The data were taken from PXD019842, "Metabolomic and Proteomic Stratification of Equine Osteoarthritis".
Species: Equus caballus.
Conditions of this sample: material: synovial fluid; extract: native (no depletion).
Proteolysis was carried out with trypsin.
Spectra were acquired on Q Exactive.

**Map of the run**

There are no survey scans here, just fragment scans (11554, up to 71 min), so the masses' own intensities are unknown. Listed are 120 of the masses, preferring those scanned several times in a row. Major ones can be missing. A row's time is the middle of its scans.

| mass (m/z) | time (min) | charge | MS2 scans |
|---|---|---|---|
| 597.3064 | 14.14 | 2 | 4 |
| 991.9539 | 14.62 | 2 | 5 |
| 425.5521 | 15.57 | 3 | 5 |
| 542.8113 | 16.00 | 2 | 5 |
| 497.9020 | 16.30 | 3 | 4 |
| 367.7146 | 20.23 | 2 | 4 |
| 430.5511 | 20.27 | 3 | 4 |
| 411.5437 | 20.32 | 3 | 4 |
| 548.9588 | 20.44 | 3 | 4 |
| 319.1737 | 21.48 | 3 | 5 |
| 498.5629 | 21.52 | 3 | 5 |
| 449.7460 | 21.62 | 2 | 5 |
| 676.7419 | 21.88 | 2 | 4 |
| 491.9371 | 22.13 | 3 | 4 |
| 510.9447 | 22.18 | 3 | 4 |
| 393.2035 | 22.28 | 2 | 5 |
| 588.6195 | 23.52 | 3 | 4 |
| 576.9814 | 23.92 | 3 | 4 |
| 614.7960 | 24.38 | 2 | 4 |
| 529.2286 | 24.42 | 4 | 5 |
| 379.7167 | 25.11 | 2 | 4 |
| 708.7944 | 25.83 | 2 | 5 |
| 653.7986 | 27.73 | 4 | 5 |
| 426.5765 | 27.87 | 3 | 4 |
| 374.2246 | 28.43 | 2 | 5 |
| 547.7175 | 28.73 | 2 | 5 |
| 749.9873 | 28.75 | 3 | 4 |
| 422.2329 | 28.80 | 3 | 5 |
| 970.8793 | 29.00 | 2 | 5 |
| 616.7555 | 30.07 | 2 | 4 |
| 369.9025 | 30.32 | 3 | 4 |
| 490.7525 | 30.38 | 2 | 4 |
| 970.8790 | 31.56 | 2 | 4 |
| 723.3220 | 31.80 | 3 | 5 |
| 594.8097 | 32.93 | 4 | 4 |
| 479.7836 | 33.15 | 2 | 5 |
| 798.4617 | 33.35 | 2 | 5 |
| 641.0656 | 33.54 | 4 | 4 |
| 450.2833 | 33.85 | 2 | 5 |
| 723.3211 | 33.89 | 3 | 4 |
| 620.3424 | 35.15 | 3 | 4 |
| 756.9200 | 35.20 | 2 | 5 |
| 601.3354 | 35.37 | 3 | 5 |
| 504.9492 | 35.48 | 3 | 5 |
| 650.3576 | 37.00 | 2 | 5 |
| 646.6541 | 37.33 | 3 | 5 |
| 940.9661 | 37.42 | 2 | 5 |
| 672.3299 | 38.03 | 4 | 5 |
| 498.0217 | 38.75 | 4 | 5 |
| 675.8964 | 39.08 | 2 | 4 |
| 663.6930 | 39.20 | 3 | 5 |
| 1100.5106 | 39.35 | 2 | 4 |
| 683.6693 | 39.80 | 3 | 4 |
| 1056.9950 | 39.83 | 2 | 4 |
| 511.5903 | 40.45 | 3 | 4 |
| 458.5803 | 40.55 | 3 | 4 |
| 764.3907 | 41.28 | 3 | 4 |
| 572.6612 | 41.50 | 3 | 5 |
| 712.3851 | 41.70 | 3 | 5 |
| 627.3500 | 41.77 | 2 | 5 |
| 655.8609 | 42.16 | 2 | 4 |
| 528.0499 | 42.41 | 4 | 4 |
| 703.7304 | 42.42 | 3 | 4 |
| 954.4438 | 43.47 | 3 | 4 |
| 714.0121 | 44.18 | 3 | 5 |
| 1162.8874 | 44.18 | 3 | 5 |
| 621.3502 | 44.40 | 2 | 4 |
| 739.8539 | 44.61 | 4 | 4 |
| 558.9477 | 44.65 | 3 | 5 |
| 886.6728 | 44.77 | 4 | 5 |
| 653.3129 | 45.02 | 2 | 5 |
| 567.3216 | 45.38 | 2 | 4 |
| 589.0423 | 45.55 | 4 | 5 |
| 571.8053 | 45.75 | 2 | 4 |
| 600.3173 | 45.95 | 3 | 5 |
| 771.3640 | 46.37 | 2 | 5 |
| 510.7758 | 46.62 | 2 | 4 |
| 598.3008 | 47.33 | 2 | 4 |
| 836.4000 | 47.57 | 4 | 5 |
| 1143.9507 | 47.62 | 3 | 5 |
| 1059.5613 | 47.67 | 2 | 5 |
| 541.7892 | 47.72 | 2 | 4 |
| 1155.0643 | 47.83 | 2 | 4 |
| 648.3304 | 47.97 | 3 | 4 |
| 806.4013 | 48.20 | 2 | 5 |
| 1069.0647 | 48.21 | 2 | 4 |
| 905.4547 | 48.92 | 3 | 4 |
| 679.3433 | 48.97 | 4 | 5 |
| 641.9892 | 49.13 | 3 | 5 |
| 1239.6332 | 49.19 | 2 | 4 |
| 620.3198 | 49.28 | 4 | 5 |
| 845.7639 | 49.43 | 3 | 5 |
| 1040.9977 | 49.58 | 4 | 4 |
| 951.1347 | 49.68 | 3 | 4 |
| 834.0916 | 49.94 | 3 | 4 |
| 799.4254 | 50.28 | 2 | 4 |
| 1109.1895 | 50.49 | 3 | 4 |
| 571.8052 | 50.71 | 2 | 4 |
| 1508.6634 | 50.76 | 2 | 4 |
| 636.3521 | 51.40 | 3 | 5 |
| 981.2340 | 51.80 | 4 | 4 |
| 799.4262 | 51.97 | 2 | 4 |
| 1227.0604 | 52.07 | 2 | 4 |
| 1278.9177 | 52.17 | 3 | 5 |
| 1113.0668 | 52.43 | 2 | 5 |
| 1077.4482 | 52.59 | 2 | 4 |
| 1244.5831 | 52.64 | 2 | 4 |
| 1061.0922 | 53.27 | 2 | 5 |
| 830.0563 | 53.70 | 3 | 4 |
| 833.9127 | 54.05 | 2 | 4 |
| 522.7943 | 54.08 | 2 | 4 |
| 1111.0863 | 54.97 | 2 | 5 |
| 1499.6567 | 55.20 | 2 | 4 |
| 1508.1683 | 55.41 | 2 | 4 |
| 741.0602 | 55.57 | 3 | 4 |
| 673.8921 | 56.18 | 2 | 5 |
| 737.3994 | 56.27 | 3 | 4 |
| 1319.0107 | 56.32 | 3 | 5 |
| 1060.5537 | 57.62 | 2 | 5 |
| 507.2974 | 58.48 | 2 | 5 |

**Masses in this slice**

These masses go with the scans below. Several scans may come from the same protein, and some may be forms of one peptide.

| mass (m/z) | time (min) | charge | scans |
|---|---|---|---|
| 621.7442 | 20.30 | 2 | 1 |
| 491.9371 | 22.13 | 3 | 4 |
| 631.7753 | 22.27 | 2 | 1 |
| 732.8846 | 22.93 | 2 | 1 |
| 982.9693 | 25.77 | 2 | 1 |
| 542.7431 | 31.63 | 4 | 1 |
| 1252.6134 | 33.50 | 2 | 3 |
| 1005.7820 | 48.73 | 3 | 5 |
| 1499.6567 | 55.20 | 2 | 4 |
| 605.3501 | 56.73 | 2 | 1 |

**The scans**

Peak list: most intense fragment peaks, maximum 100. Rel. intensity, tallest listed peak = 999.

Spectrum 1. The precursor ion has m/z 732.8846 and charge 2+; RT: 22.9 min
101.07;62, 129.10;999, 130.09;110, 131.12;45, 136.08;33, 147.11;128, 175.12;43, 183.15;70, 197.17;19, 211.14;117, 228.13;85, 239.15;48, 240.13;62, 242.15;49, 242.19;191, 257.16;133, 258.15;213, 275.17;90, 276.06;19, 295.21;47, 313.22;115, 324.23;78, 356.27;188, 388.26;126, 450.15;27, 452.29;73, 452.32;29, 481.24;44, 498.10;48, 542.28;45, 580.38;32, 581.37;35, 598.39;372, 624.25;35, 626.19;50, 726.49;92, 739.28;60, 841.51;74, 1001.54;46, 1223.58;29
Possible peptides:
1. LKAC(triox)C(cam)DKPLLQK - 0.90
Protein: Albumin (ALB, P35747)
Peak identities:
  129.10 y1-H2O
  598.39 y5
  258.15 y2-NH3
  242.19 b2
  257.16 y2-H2O
  147.11 y1
  388.26 y3
  211.14 int. PL
  313.22 b3
  130.09 y1-NH3
  726.49 y6
  275.17 y2
  324.23 int. PLL
  841.51 y7
  452.29 int. PLLQ
  183.15 int. PL-CO
  101.07 imm. Q
  739.28 b6
  242.15 int. LQ
  498.10 int. AC(triox)C(cam)D
  295.21 b3-H2O
  1001.54 y8
  624.25 b5
  581.37 y5-NH3
  452.32 int. KPLL
  1223.58 y10
  276.06 int. C(cam)D

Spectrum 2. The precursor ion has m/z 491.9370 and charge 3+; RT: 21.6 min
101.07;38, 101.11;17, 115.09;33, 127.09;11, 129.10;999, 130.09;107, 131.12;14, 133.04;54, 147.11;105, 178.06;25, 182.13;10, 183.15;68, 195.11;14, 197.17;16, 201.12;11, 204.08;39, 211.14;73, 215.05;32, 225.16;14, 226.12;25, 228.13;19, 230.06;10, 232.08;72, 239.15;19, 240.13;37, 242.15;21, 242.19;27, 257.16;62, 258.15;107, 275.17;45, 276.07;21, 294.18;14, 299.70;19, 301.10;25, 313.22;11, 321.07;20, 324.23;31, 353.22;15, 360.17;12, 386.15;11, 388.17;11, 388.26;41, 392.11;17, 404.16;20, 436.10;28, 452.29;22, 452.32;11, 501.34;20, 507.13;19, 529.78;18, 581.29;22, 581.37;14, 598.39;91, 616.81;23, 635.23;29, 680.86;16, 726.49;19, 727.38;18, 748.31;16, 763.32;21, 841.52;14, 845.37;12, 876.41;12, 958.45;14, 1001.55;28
Relative to scan 1, this peptide measures about 9.03 Da heavier. Shared peaks include scan 1's b3, y1, y2, y3, y5, y6, y7 and y8. Moved by the same mass: scan 1's b6 to 748.31.
Possible peptides:
1. LKAC(cam)C(cam)DKPLLQK - 0.99
Protein: Albumin (ALB, P35747)
Peak identities:
  129.10 y1-H2O
  130.09 y1-NH3
  258.15 y2-NH3
  147.11 y1
  598.39 y5
  257.16 y2-H2O
  133.04 imm. C(cam)
  275.17 y2
  388.26 y3
  101.07 imm. Q
  324.23 int. PLL
  436.10 int. C(cam)C(cam)D
  1001.55 y8
  242.19 b2
  616.81 y10^2
  452.29 int. PLLQ
  581.29 y9^2
  404.16 int. C(cam)DK
  501.34 y4
  726.49 y6
  507.13 int. AC(cam)C(cam)D
  299.70 y5^2
  101.11 imm. K
  392.11 int. AC(cam)C(cam)
  748.31 b6
  680.86 y11^2
  841.52 y7
  581.37 y5-NH3
  225.16 b2-NH3
  360.17 int. KAC(cam)
  876.41 b7
  452.32 int. KPLL
  313.22 b3

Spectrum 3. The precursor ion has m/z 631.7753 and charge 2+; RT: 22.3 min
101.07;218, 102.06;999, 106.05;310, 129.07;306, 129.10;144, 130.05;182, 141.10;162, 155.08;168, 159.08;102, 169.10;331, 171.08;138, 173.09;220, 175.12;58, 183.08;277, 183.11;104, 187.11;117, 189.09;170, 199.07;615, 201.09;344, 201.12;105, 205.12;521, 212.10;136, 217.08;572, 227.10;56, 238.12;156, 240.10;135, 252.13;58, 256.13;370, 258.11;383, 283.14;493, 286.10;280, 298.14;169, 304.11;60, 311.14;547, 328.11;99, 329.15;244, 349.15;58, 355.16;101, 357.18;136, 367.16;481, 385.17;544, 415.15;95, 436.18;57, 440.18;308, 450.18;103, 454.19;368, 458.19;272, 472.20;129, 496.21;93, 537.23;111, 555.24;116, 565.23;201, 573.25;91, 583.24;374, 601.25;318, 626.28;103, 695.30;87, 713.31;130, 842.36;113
Possible peptides:
1. EAGAEPASESEVS - 0.99
Protein: Thiol proteinase inhibitor (KNG1, F7C0D9)
Peak identities:
  102.06 a1
  311.14 b4-H2O
  385.17 int. EPAS
  205.12 y2
  258.11 b3
  256.13 int. PAS
  201.09 b2
  601.25 int. PASESE
  106.05 y1
  440.18 b5-H2O
  286.10 int. SES-H2O
  183.08 b2-H2O
  458.19 b5
  329.15 b4
  173.09 a2
  298.14 int. AEP
  238.12 int. PAS-H2O
  240.10 b3-H2O
  713.31 b8
  472.20 int. PASES
  187.11 y2-H2O
  555.24 b6
  842.36 b9
  537.23 b6-H2O
  626.28 b7
  355.16 int. GAEP
  695.30 b8-H2O
  304.11 int. SES

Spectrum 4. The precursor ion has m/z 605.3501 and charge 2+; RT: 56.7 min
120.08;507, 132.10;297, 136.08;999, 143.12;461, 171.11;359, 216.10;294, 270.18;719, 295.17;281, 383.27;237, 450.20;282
Possible peptides:
1. GLVLVAFSQYL - 0.99
Protein: Albumin (ALB, P35747)
Peak identities:
  136.08 imm. Y
  270.18 b3
  120.08 imm. F
  143.12 a2
  171.11 b2
  132.10 y1
  216.10 int. SQ
  295.17 y2
  383.27 b4

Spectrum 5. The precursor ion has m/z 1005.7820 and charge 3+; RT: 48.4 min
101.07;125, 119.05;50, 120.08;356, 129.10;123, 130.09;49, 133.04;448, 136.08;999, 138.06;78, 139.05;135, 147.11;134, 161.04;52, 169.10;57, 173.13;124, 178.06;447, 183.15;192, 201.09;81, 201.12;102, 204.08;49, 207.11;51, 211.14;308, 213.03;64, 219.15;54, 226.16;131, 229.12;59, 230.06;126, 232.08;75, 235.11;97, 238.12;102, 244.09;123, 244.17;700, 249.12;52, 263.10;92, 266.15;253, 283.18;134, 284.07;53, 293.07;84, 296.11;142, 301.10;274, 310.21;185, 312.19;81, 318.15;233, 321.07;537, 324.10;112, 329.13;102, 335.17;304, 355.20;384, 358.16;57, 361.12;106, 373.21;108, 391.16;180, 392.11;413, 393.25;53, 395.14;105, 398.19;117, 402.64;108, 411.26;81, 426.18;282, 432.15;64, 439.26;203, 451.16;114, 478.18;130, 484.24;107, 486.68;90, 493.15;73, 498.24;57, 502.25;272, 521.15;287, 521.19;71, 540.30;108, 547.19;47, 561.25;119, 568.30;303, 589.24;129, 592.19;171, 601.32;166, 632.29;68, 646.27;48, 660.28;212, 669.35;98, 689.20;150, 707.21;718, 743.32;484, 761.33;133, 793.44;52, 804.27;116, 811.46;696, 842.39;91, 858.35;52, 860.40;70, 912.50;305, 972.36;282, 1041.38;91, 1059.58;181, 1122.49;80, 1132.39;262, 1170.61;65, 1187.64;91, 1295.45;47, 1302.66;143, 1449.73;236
Possible peptides:
1. C(cam)C(cam)AEADPPAC(cam)YATVFDQFTPLVEEPK - 0.99
Protein: a variant or close relative of Albumin (ALB, P35747)
Peak identities:
  136.08 imm. Y
  707.21 b6
  244.17 y2
  811.46 y7
  321.07 b2
  133.04 a1
  392.11 b3
  355.20 y3-H2O
  120.08 imm. F
  211.14 int. PL
  912.50 y8
  568.30 int. PLVEE
  521.15 b4
  426.18 int. PPAC(cam)
  972.36 b9
  502.25 y4
  1132.39 b10
  266.15 int. PPA
  1449.73 y12
  660.28 int. PPAC(cam)YA
  439.26 int. PLVE
  183.15 int. PL-CO
  310.21 int. PLV
  1059.58 y9
  391.16 int. FDQ
  592.19 b5
  601.32 y5
  689.20 b6-H2O
  1302.66 y11
  296.11 int. C(cam)Y-CO
  147.11 y1
  226.16 y2-H2O
  589.24 int. PPAC(cam)Y
  101.07 imm. Q
  173.13 int. TV-CO
  129.10 y1-H2O
  244.09 int. DQ
  804.27 b7
  324.10 int. C(cam)Y
  373.21 y3
  484.24 y4-H2O
  361.12 int. C(cam)AE
  395.14 int. AC(cam)Y
  329.13 int. PAC(cam)
  201.12 int. TV
  235.11 int. YA
  263.10 int. FD
  1187.64 y10
  293.07 a2
  312.19 int. TPL
  201.09 int. AE
  411.26 int. TPLV
  232.08 int. C(cam)A
  493.15 a4
  1170.61 y10-NH3
  432.15 int. C(cam)AEA
  229.12 int. VE
  169.10 int. PA
  358.16 int. VEE
  249.12 int. FT
  793.44 y7-H2O
  207.11 int. YA-CO
  204.08 int. C(cam)A-CO
  130.09 y1-NH3
  1295.45 b11

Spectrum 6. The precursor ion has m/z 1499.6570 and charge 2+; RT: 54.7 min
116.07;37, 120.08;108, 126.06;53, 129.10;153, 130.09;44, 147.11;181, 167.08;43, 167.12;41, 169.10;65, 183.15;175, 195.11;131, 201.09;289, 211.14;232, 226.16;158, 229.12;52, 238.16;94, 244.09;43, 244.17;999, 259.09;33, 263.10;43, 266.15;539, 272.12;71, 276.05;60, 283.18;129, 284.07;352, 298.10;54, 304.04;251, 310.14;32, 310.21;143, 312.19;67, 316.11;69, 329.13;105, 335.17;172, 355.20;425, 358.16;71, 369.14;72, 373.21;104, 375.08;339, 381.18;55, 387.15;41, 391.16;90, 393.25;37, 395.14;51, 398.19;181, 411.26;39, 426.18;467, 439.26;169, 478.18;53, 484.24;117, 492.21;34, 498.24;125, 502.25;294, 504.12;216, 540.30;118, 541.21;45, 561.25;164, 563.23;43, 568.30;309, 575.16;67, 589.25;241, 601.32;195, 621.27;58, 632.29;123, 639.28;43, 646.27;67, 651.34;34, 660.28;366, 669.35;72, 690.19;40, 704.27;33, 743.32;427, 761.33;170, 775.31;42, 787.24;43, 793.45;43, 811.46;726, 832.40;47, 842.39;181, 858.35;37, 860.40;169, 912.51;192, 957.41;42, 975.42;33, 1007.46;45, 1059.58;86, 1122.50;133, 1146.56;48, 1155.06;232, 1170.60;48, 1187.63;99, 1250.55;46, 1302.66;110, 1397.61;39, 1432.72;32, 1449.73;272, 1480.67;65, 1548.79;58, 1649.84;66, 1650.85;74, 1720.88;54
Against scan 5, the neutral mass is about 17.02 Da lighter. Shared peaks include scan 5's y4, y5, y7, y8, y9, y10, y11 and y12. Shifted by that mass: that scan's b2 to 304.04, b3 to 375.08, b4 to 504.12, b5 to 575.16, b6 to 690.19.
Possible peptides:
1. C(pyrocam)C(cam)AEADPPAC(cam)YATVFDQFTPLVEEPK - 0.90
Protein: a variant or close relative of Albumin (ALB, P35747)
Peak identities:
  244.17 y2
  811.46 y7
  266.15 int. PPA
  426.18 int. PPAC(cam)
  355.20 y3-H2O
  660.28 int. PPAC(cam)YA
  375.08 b3
  568.30 int. PLVEE
  502.25 y4
  201.09 int. AE
  1449.73 y12
  304.04 b2
  589.25 int. PPAC(cam)Y
  211.14 int. PL
  1155.06 y20^2
  504.12 b4
  601.32 y5
  912.51 y8
  147.11 y1
  183.15 int. PL-CO
  439.26 int. PLVE
  226.16 y2-H2O
  129.10 y1-H2O
  310.21 int. PLV
  195.11 int. PP
  484.24 y4-H2O
  1302.66 y11
  120.08 imm. F
  329.13 int. PAC(cam)
  373.21 y3
  1187.63 y10
  391.16 int. FDQ
  1059.58 y9
  1650.85 y14 isotope
  358.16 int. VEE
  272.12 int. AEA
  316.11 int. EAD
  575.16 b5
  312.19 int. TPL
  1649.84 y14
  169.10 int. PA
  276.05 a2
  1548.79 y13
  381.18 int. ADPP
  1720.88 y15
  298.10 int. EAD-H2O
  229.12 int. VE
  395.14 int. AC(cam)Y
  1146.56 y20-NH3^2
  1170.60 y10-NH3
  130.09 y1-NH3
  244.09 int. DQ
  563.23 int. PAC(cam)YA
  787.24 b7
  263.10 int. FD
  793.45 y7-H2O
  387.15 int. AEAD
  167.12 int. PP-CO
  690.19 b6
  411.26 int. TPLV
  492.21 int. DQFT
  259.09 int. EE
  310.14 int. DPP

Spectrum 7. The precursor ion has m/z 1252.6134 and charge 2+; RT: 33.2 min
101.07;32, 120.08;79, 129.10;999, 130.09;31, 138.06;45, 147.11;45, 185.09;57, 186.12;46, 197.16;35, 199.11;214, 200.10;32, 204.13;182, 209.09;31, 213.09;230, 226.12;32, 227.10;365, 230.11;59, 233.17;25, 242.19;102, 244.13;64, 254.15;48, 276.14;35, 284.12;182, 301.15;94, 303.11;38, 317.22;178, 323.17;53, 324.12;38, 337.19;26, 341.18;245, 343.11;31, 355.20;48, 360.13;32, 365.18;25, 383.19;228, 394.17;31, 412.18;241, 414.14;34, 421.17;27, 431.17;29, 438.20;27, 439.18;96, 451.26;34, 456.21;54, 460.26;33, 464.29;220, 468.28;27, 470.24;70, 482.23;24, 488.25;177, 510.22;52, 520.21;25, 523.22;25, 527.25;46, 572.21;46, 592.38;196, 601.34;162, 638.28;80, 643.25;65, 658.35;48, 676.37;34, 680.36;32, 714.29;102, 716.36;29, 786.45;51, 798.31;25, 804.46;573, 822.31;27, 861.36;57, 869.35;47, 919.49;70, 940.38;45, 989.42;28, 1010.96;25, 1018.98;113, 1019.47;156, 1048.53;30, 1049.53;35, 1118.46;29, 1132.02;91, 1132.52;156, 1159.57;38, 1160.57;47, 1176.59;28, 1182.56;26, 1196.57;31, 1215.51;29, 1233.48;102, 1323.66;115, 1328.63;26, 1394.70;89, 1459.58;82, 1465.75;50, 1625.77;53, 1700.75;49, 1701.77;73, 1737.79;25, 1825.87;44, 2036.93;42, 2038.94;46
Possible peptides:
1. LKPEPDAQC(cam)AAFQEDPDKFLGK - 0.99
Protein: Albumin (ALB, P35747)
Peak identities:
  129.10 y1-H2O
  804.46 y7
  341.18 int. PDK
  412.18 int. PDAQ
  464.29 y4
  592.38 y5
  284.12 int. PDA
  204.13 y2
  317.22 y3
  488.25 int. PDKF
  601.34 int. PDKFL
  1019.47 y18^2 isotope
  1132.52 y20^2 isotope
  1323.66 y11
  1018.98 y18^2
  242.19 b2
  439.18 int. PEPD
  1132.02 y20^2
  1394.70 y12
  638.28 int. PEPDAQ
  120.08 imm. F
  919.49 y8
  643.25 int. PDAQC(cam)A
  456.21 int. DPDK
  1625.77 y14
  510.22 int. PEPDA
  786.45 y7-H2O
  1700.75 b15
  658.35 int. PDKFLG
  355.20 int. KPE
  1160.57 y10-NH3 isotope
  186.12 y2-H2O
  572.21 int. PDAQC(cam)
  147.11 y1
  2036.93 y18
  1159.57 y10-NH3
  303.11 int. C(cam)AA
  1049.53 y9 isotope
  451.26 b4-NH3
  101.07 imm. Q
  360.13 int. AQC(cam)
  680.36 b6
  130.09 y1-NH3
  1048.53 y9
  431.17 int. AQC(cam)A
  1176.59 y10
  468.28 b4
  1328.63 b12
  337.19 int. KPE-H2O
  520.21 int. FQED

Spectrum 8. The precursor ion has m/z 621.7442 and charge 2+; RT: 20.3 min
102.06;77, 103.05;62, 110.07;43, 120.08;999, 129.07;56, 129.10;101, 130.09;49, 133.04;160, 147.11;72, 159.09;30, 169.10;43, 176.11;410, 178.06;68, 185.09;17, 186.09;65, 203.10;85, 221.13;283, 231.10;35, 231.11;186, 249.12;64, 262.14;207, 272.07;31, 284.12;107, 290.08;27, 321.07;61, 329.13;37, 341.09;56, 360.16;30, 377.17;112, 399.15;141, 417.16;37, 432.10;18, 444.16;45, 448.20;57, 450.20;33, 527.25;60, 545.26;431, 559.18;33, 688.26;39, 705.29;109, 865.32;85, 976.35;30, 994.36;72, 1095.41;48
Possible peptides:
1. FTEC(cam)C(cam)PADDK - 0.99
Protein: Albumin (ALB, P35747)
Peak identities:
  120.08 imm. F
  545.26 y5
  221.13 a2
  262.14 y2
  231.11 b2-H2O
  133.04 imm. C(cam)
  399.15 int. PADD
  377.17 y3
  705.29 y6
  284.12 int. PAD
  129.10 y1-H2O
  865.32 y7
  203.10 int. TE-CO
  102.06 imm. E
  994.36 y8
  147.11 y1
  249.12 b2
  321.07 int. C(cam)C(cam)
  527.25 y5-H2O
  448.20 y4
  130.09 y1-NH3
  1095.41 y9
  444.16 int. C(cam)PAD
  169.10 int. PA
  688.26 y6-NH3
  329.13 int. C(cam)PA
  231.10 int. TE
  272.07 int. EC(cam)-H2O
  976.35 y8-H2O
  360.16 b3-H2O
  290.08 int. EC(cam)

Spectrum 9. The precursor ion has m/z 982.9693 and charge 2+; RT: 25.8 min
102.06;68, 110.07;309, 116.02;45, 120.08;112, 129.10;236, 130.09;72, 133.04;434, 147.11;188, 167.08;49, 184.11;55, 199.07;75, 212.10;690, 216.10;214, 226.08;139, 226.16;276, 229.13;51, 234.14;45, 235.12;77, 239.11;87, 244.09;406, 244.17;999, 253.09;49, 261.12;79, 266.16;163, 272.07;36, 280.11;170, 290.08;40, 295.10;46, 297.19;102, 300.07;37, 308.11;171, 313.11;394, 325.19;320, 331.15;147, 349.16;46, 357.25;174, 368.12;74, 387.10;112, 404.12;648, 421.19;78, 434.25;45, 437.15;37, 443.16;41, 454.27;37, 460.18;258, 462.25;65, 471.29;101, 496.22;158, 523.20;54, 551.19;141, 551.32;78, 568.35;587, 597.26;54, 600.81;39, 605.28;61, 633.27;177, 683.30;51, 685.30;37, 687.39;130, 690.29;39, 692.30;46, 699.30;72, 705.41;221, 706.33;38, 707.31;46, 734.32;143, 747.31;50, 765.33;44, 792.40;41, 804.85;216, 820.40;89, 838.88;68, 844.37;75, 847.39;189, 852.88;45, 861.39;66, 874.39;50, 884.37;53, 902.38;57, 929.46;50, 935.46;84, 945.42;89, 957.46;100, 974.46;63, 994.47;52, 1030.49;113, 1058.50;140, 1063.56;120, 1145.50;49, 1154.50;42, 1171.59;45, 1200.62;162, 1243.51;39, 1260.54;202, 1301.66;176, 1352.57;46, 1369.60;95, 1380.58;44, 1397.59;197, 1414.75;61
Possible peptides:
1. NEC(cam)FLTHKDDHPNLPK - 0.99
Protein: Albumin (ALB, P35747)
Peak identities:
  244.17 y2
  212.10 int. PN
  404.12 b3
  568.35 y5
  133.04 imm. C(cam)
  244.09 b2
  325.19 int. PNL
  110.07 imm. H
  226.16 y2-H2O
  129.10 y1-H2O
  705.41 y6
  804.85 b13^2
  216.10 a2
  1260.54 b10
  1397.59 b11
  147.11 y1
  1301.66 y11
  357.25 y3
  308.11 int. C(cam)F
  280.11 int. C(cam)F-CO
  266.16 int. HK
  1200.62 y10
  496.22 int. HKDD
  551.19 b4
  226.08 b2-H2O
  1063.56 y9
  387.10 b3-NH3
  120.08 imm. F
  471.29 y4
  1369.60 a11
  239.11 int. TH
  935.46 y8
  551.32 y5-NH3
  421.19 int. C(cam)FL
  235.12 int. HP
  368.12 int. DDH
  130.09 y1-NH3
  699.30 b11^2
  102.06 imm. E
  861.39 b14^2
  462.25 int. HPNL
  974.46 p-NH3^2
  1414.75 y12
  902.38 b7
  184.11 int. PN-CO
  523.20 a4
  884.37 b7-H2O
  874.39 a7
  747.31 b6-H2O
  1145.50 b9
  253.09 int. DH
  349.16 int. HPN
  852.88 b14-NH3^2
  765.33 b6
  290.08 int. EC(cam)
  690.29 b11-H2O^2
  600.81 y10^2
  1243.51 b10-NH3
  437.15 int. EC(cam)F
  454.27 y4-NH3
  272.07 int. EC(cam)-H2O

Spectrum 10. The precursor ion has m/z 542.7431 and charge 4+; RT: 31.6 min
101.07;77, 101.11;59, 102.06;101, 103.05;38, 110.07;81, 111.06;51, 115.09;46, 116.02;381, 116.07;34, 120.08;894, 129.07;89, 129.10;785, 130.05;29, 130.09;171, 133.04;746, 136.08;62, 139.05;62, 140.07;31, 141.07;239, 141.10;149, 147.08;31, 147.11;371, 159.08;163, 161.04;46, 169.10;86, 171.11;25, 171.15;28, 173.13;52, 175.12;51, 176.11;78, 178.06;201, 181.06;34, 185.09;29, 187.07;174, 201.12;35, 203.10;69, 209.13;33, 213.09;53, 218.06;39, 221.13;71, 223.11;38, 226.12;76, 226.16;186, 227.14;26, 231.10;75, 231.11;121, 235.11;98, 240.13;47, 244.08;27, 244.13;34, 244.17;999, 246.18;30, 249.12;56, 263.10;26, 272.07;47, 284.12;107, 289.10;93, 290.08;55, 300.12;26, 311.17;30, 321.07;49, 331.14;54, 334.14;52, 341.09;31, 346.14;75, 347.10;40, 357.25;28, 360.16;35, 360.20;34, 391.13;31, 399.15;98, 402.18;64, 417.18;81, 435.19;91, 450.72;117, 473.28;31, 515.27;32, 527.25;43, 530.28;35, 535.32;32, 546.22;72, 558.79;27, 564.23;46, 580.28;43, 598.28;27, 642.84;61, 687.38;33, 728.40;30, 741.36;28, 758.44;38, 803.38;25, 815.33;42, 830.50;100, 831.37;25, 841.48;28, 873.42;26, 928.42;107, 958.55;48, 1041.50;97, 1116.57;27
Possible peptides:
1. ADFTEC(cam)C(cam)PADDKAGC(cam)LIPK - 0.99
Protein: a variant or close relative of Albumin (ALB, P35747)
Peak identities:
  244.17 y2
  120.08 imm. F
  129.10 y1-H2O
  133.04 imm. C(cam)
  147.11 y1
  226.16 y2-H2O
  187.07 b2
  130.09 y1-NH3
  159.08 a2
  284.12 int. PAD
  102.06 imm. E
  399.15 int. PADD
  289.10 int. AGC(cam)
  435.19 b4
  417.18 b4-H2O
  546.22 b5-H2O
  402.18 int. AGC(cam)L
  642.84 y12^2
  101.11 imm. K
  331.14 int. GC(cam)L
  334.14 b3
  564.23 b5
  527.25 int. PADDK
  687.38 y6
  391.13 int. TEC(cam)
  357.25 y3
  598.28 int. PADDKA
  1116.57 y10
  558.79 y10^2
  227.14 y2-NH3

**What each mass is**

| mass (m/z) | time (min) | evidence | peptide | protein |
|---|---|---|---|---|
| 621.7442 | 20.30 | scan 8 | FTEC(cam)C(cam)PADDK | ALB |
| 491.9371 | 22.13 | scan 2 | LKAC(cam)C(cam)DKPLLQK | ALB |
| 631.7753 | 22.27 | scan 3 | EAGAEPASESEVS | KNG1 |
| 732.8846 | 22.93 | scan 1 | LKAC(triox)C(cam)DKPLLQK | ALB |
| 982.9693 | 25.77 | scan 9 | NEC(cam)FLTHKDDHPNLPK | ALB |
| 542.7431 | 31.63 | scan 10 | ADFTEC(cam)C(cam)PADDKAGC(cam)LIPK | a variant or close relative of ALB |
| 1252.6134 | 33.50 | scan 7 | LKPEPDAQC(cam)AAFQEDPDKFLGK | ALB |
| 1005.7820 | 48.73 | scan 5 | C(cam)C(cam)AEADPPAC(cam)YATVFDQFTPLVEEPK | a variant or close relative of ALB |
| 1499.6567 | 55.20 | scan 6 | C(pyrocam)C(cam)AEADPPAC(cam)YATVFDQFTPLVEEPK | a variant or close relative of ALB |
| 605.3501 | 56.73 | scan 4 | GLVLVAFSQYL | ALB |

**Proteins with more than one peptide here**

- Scans 1, 2, 4, 5, 6, 7, 8, 9 and 10: 7 peptides of Albumin (ALB, P35747) or of its close relatives.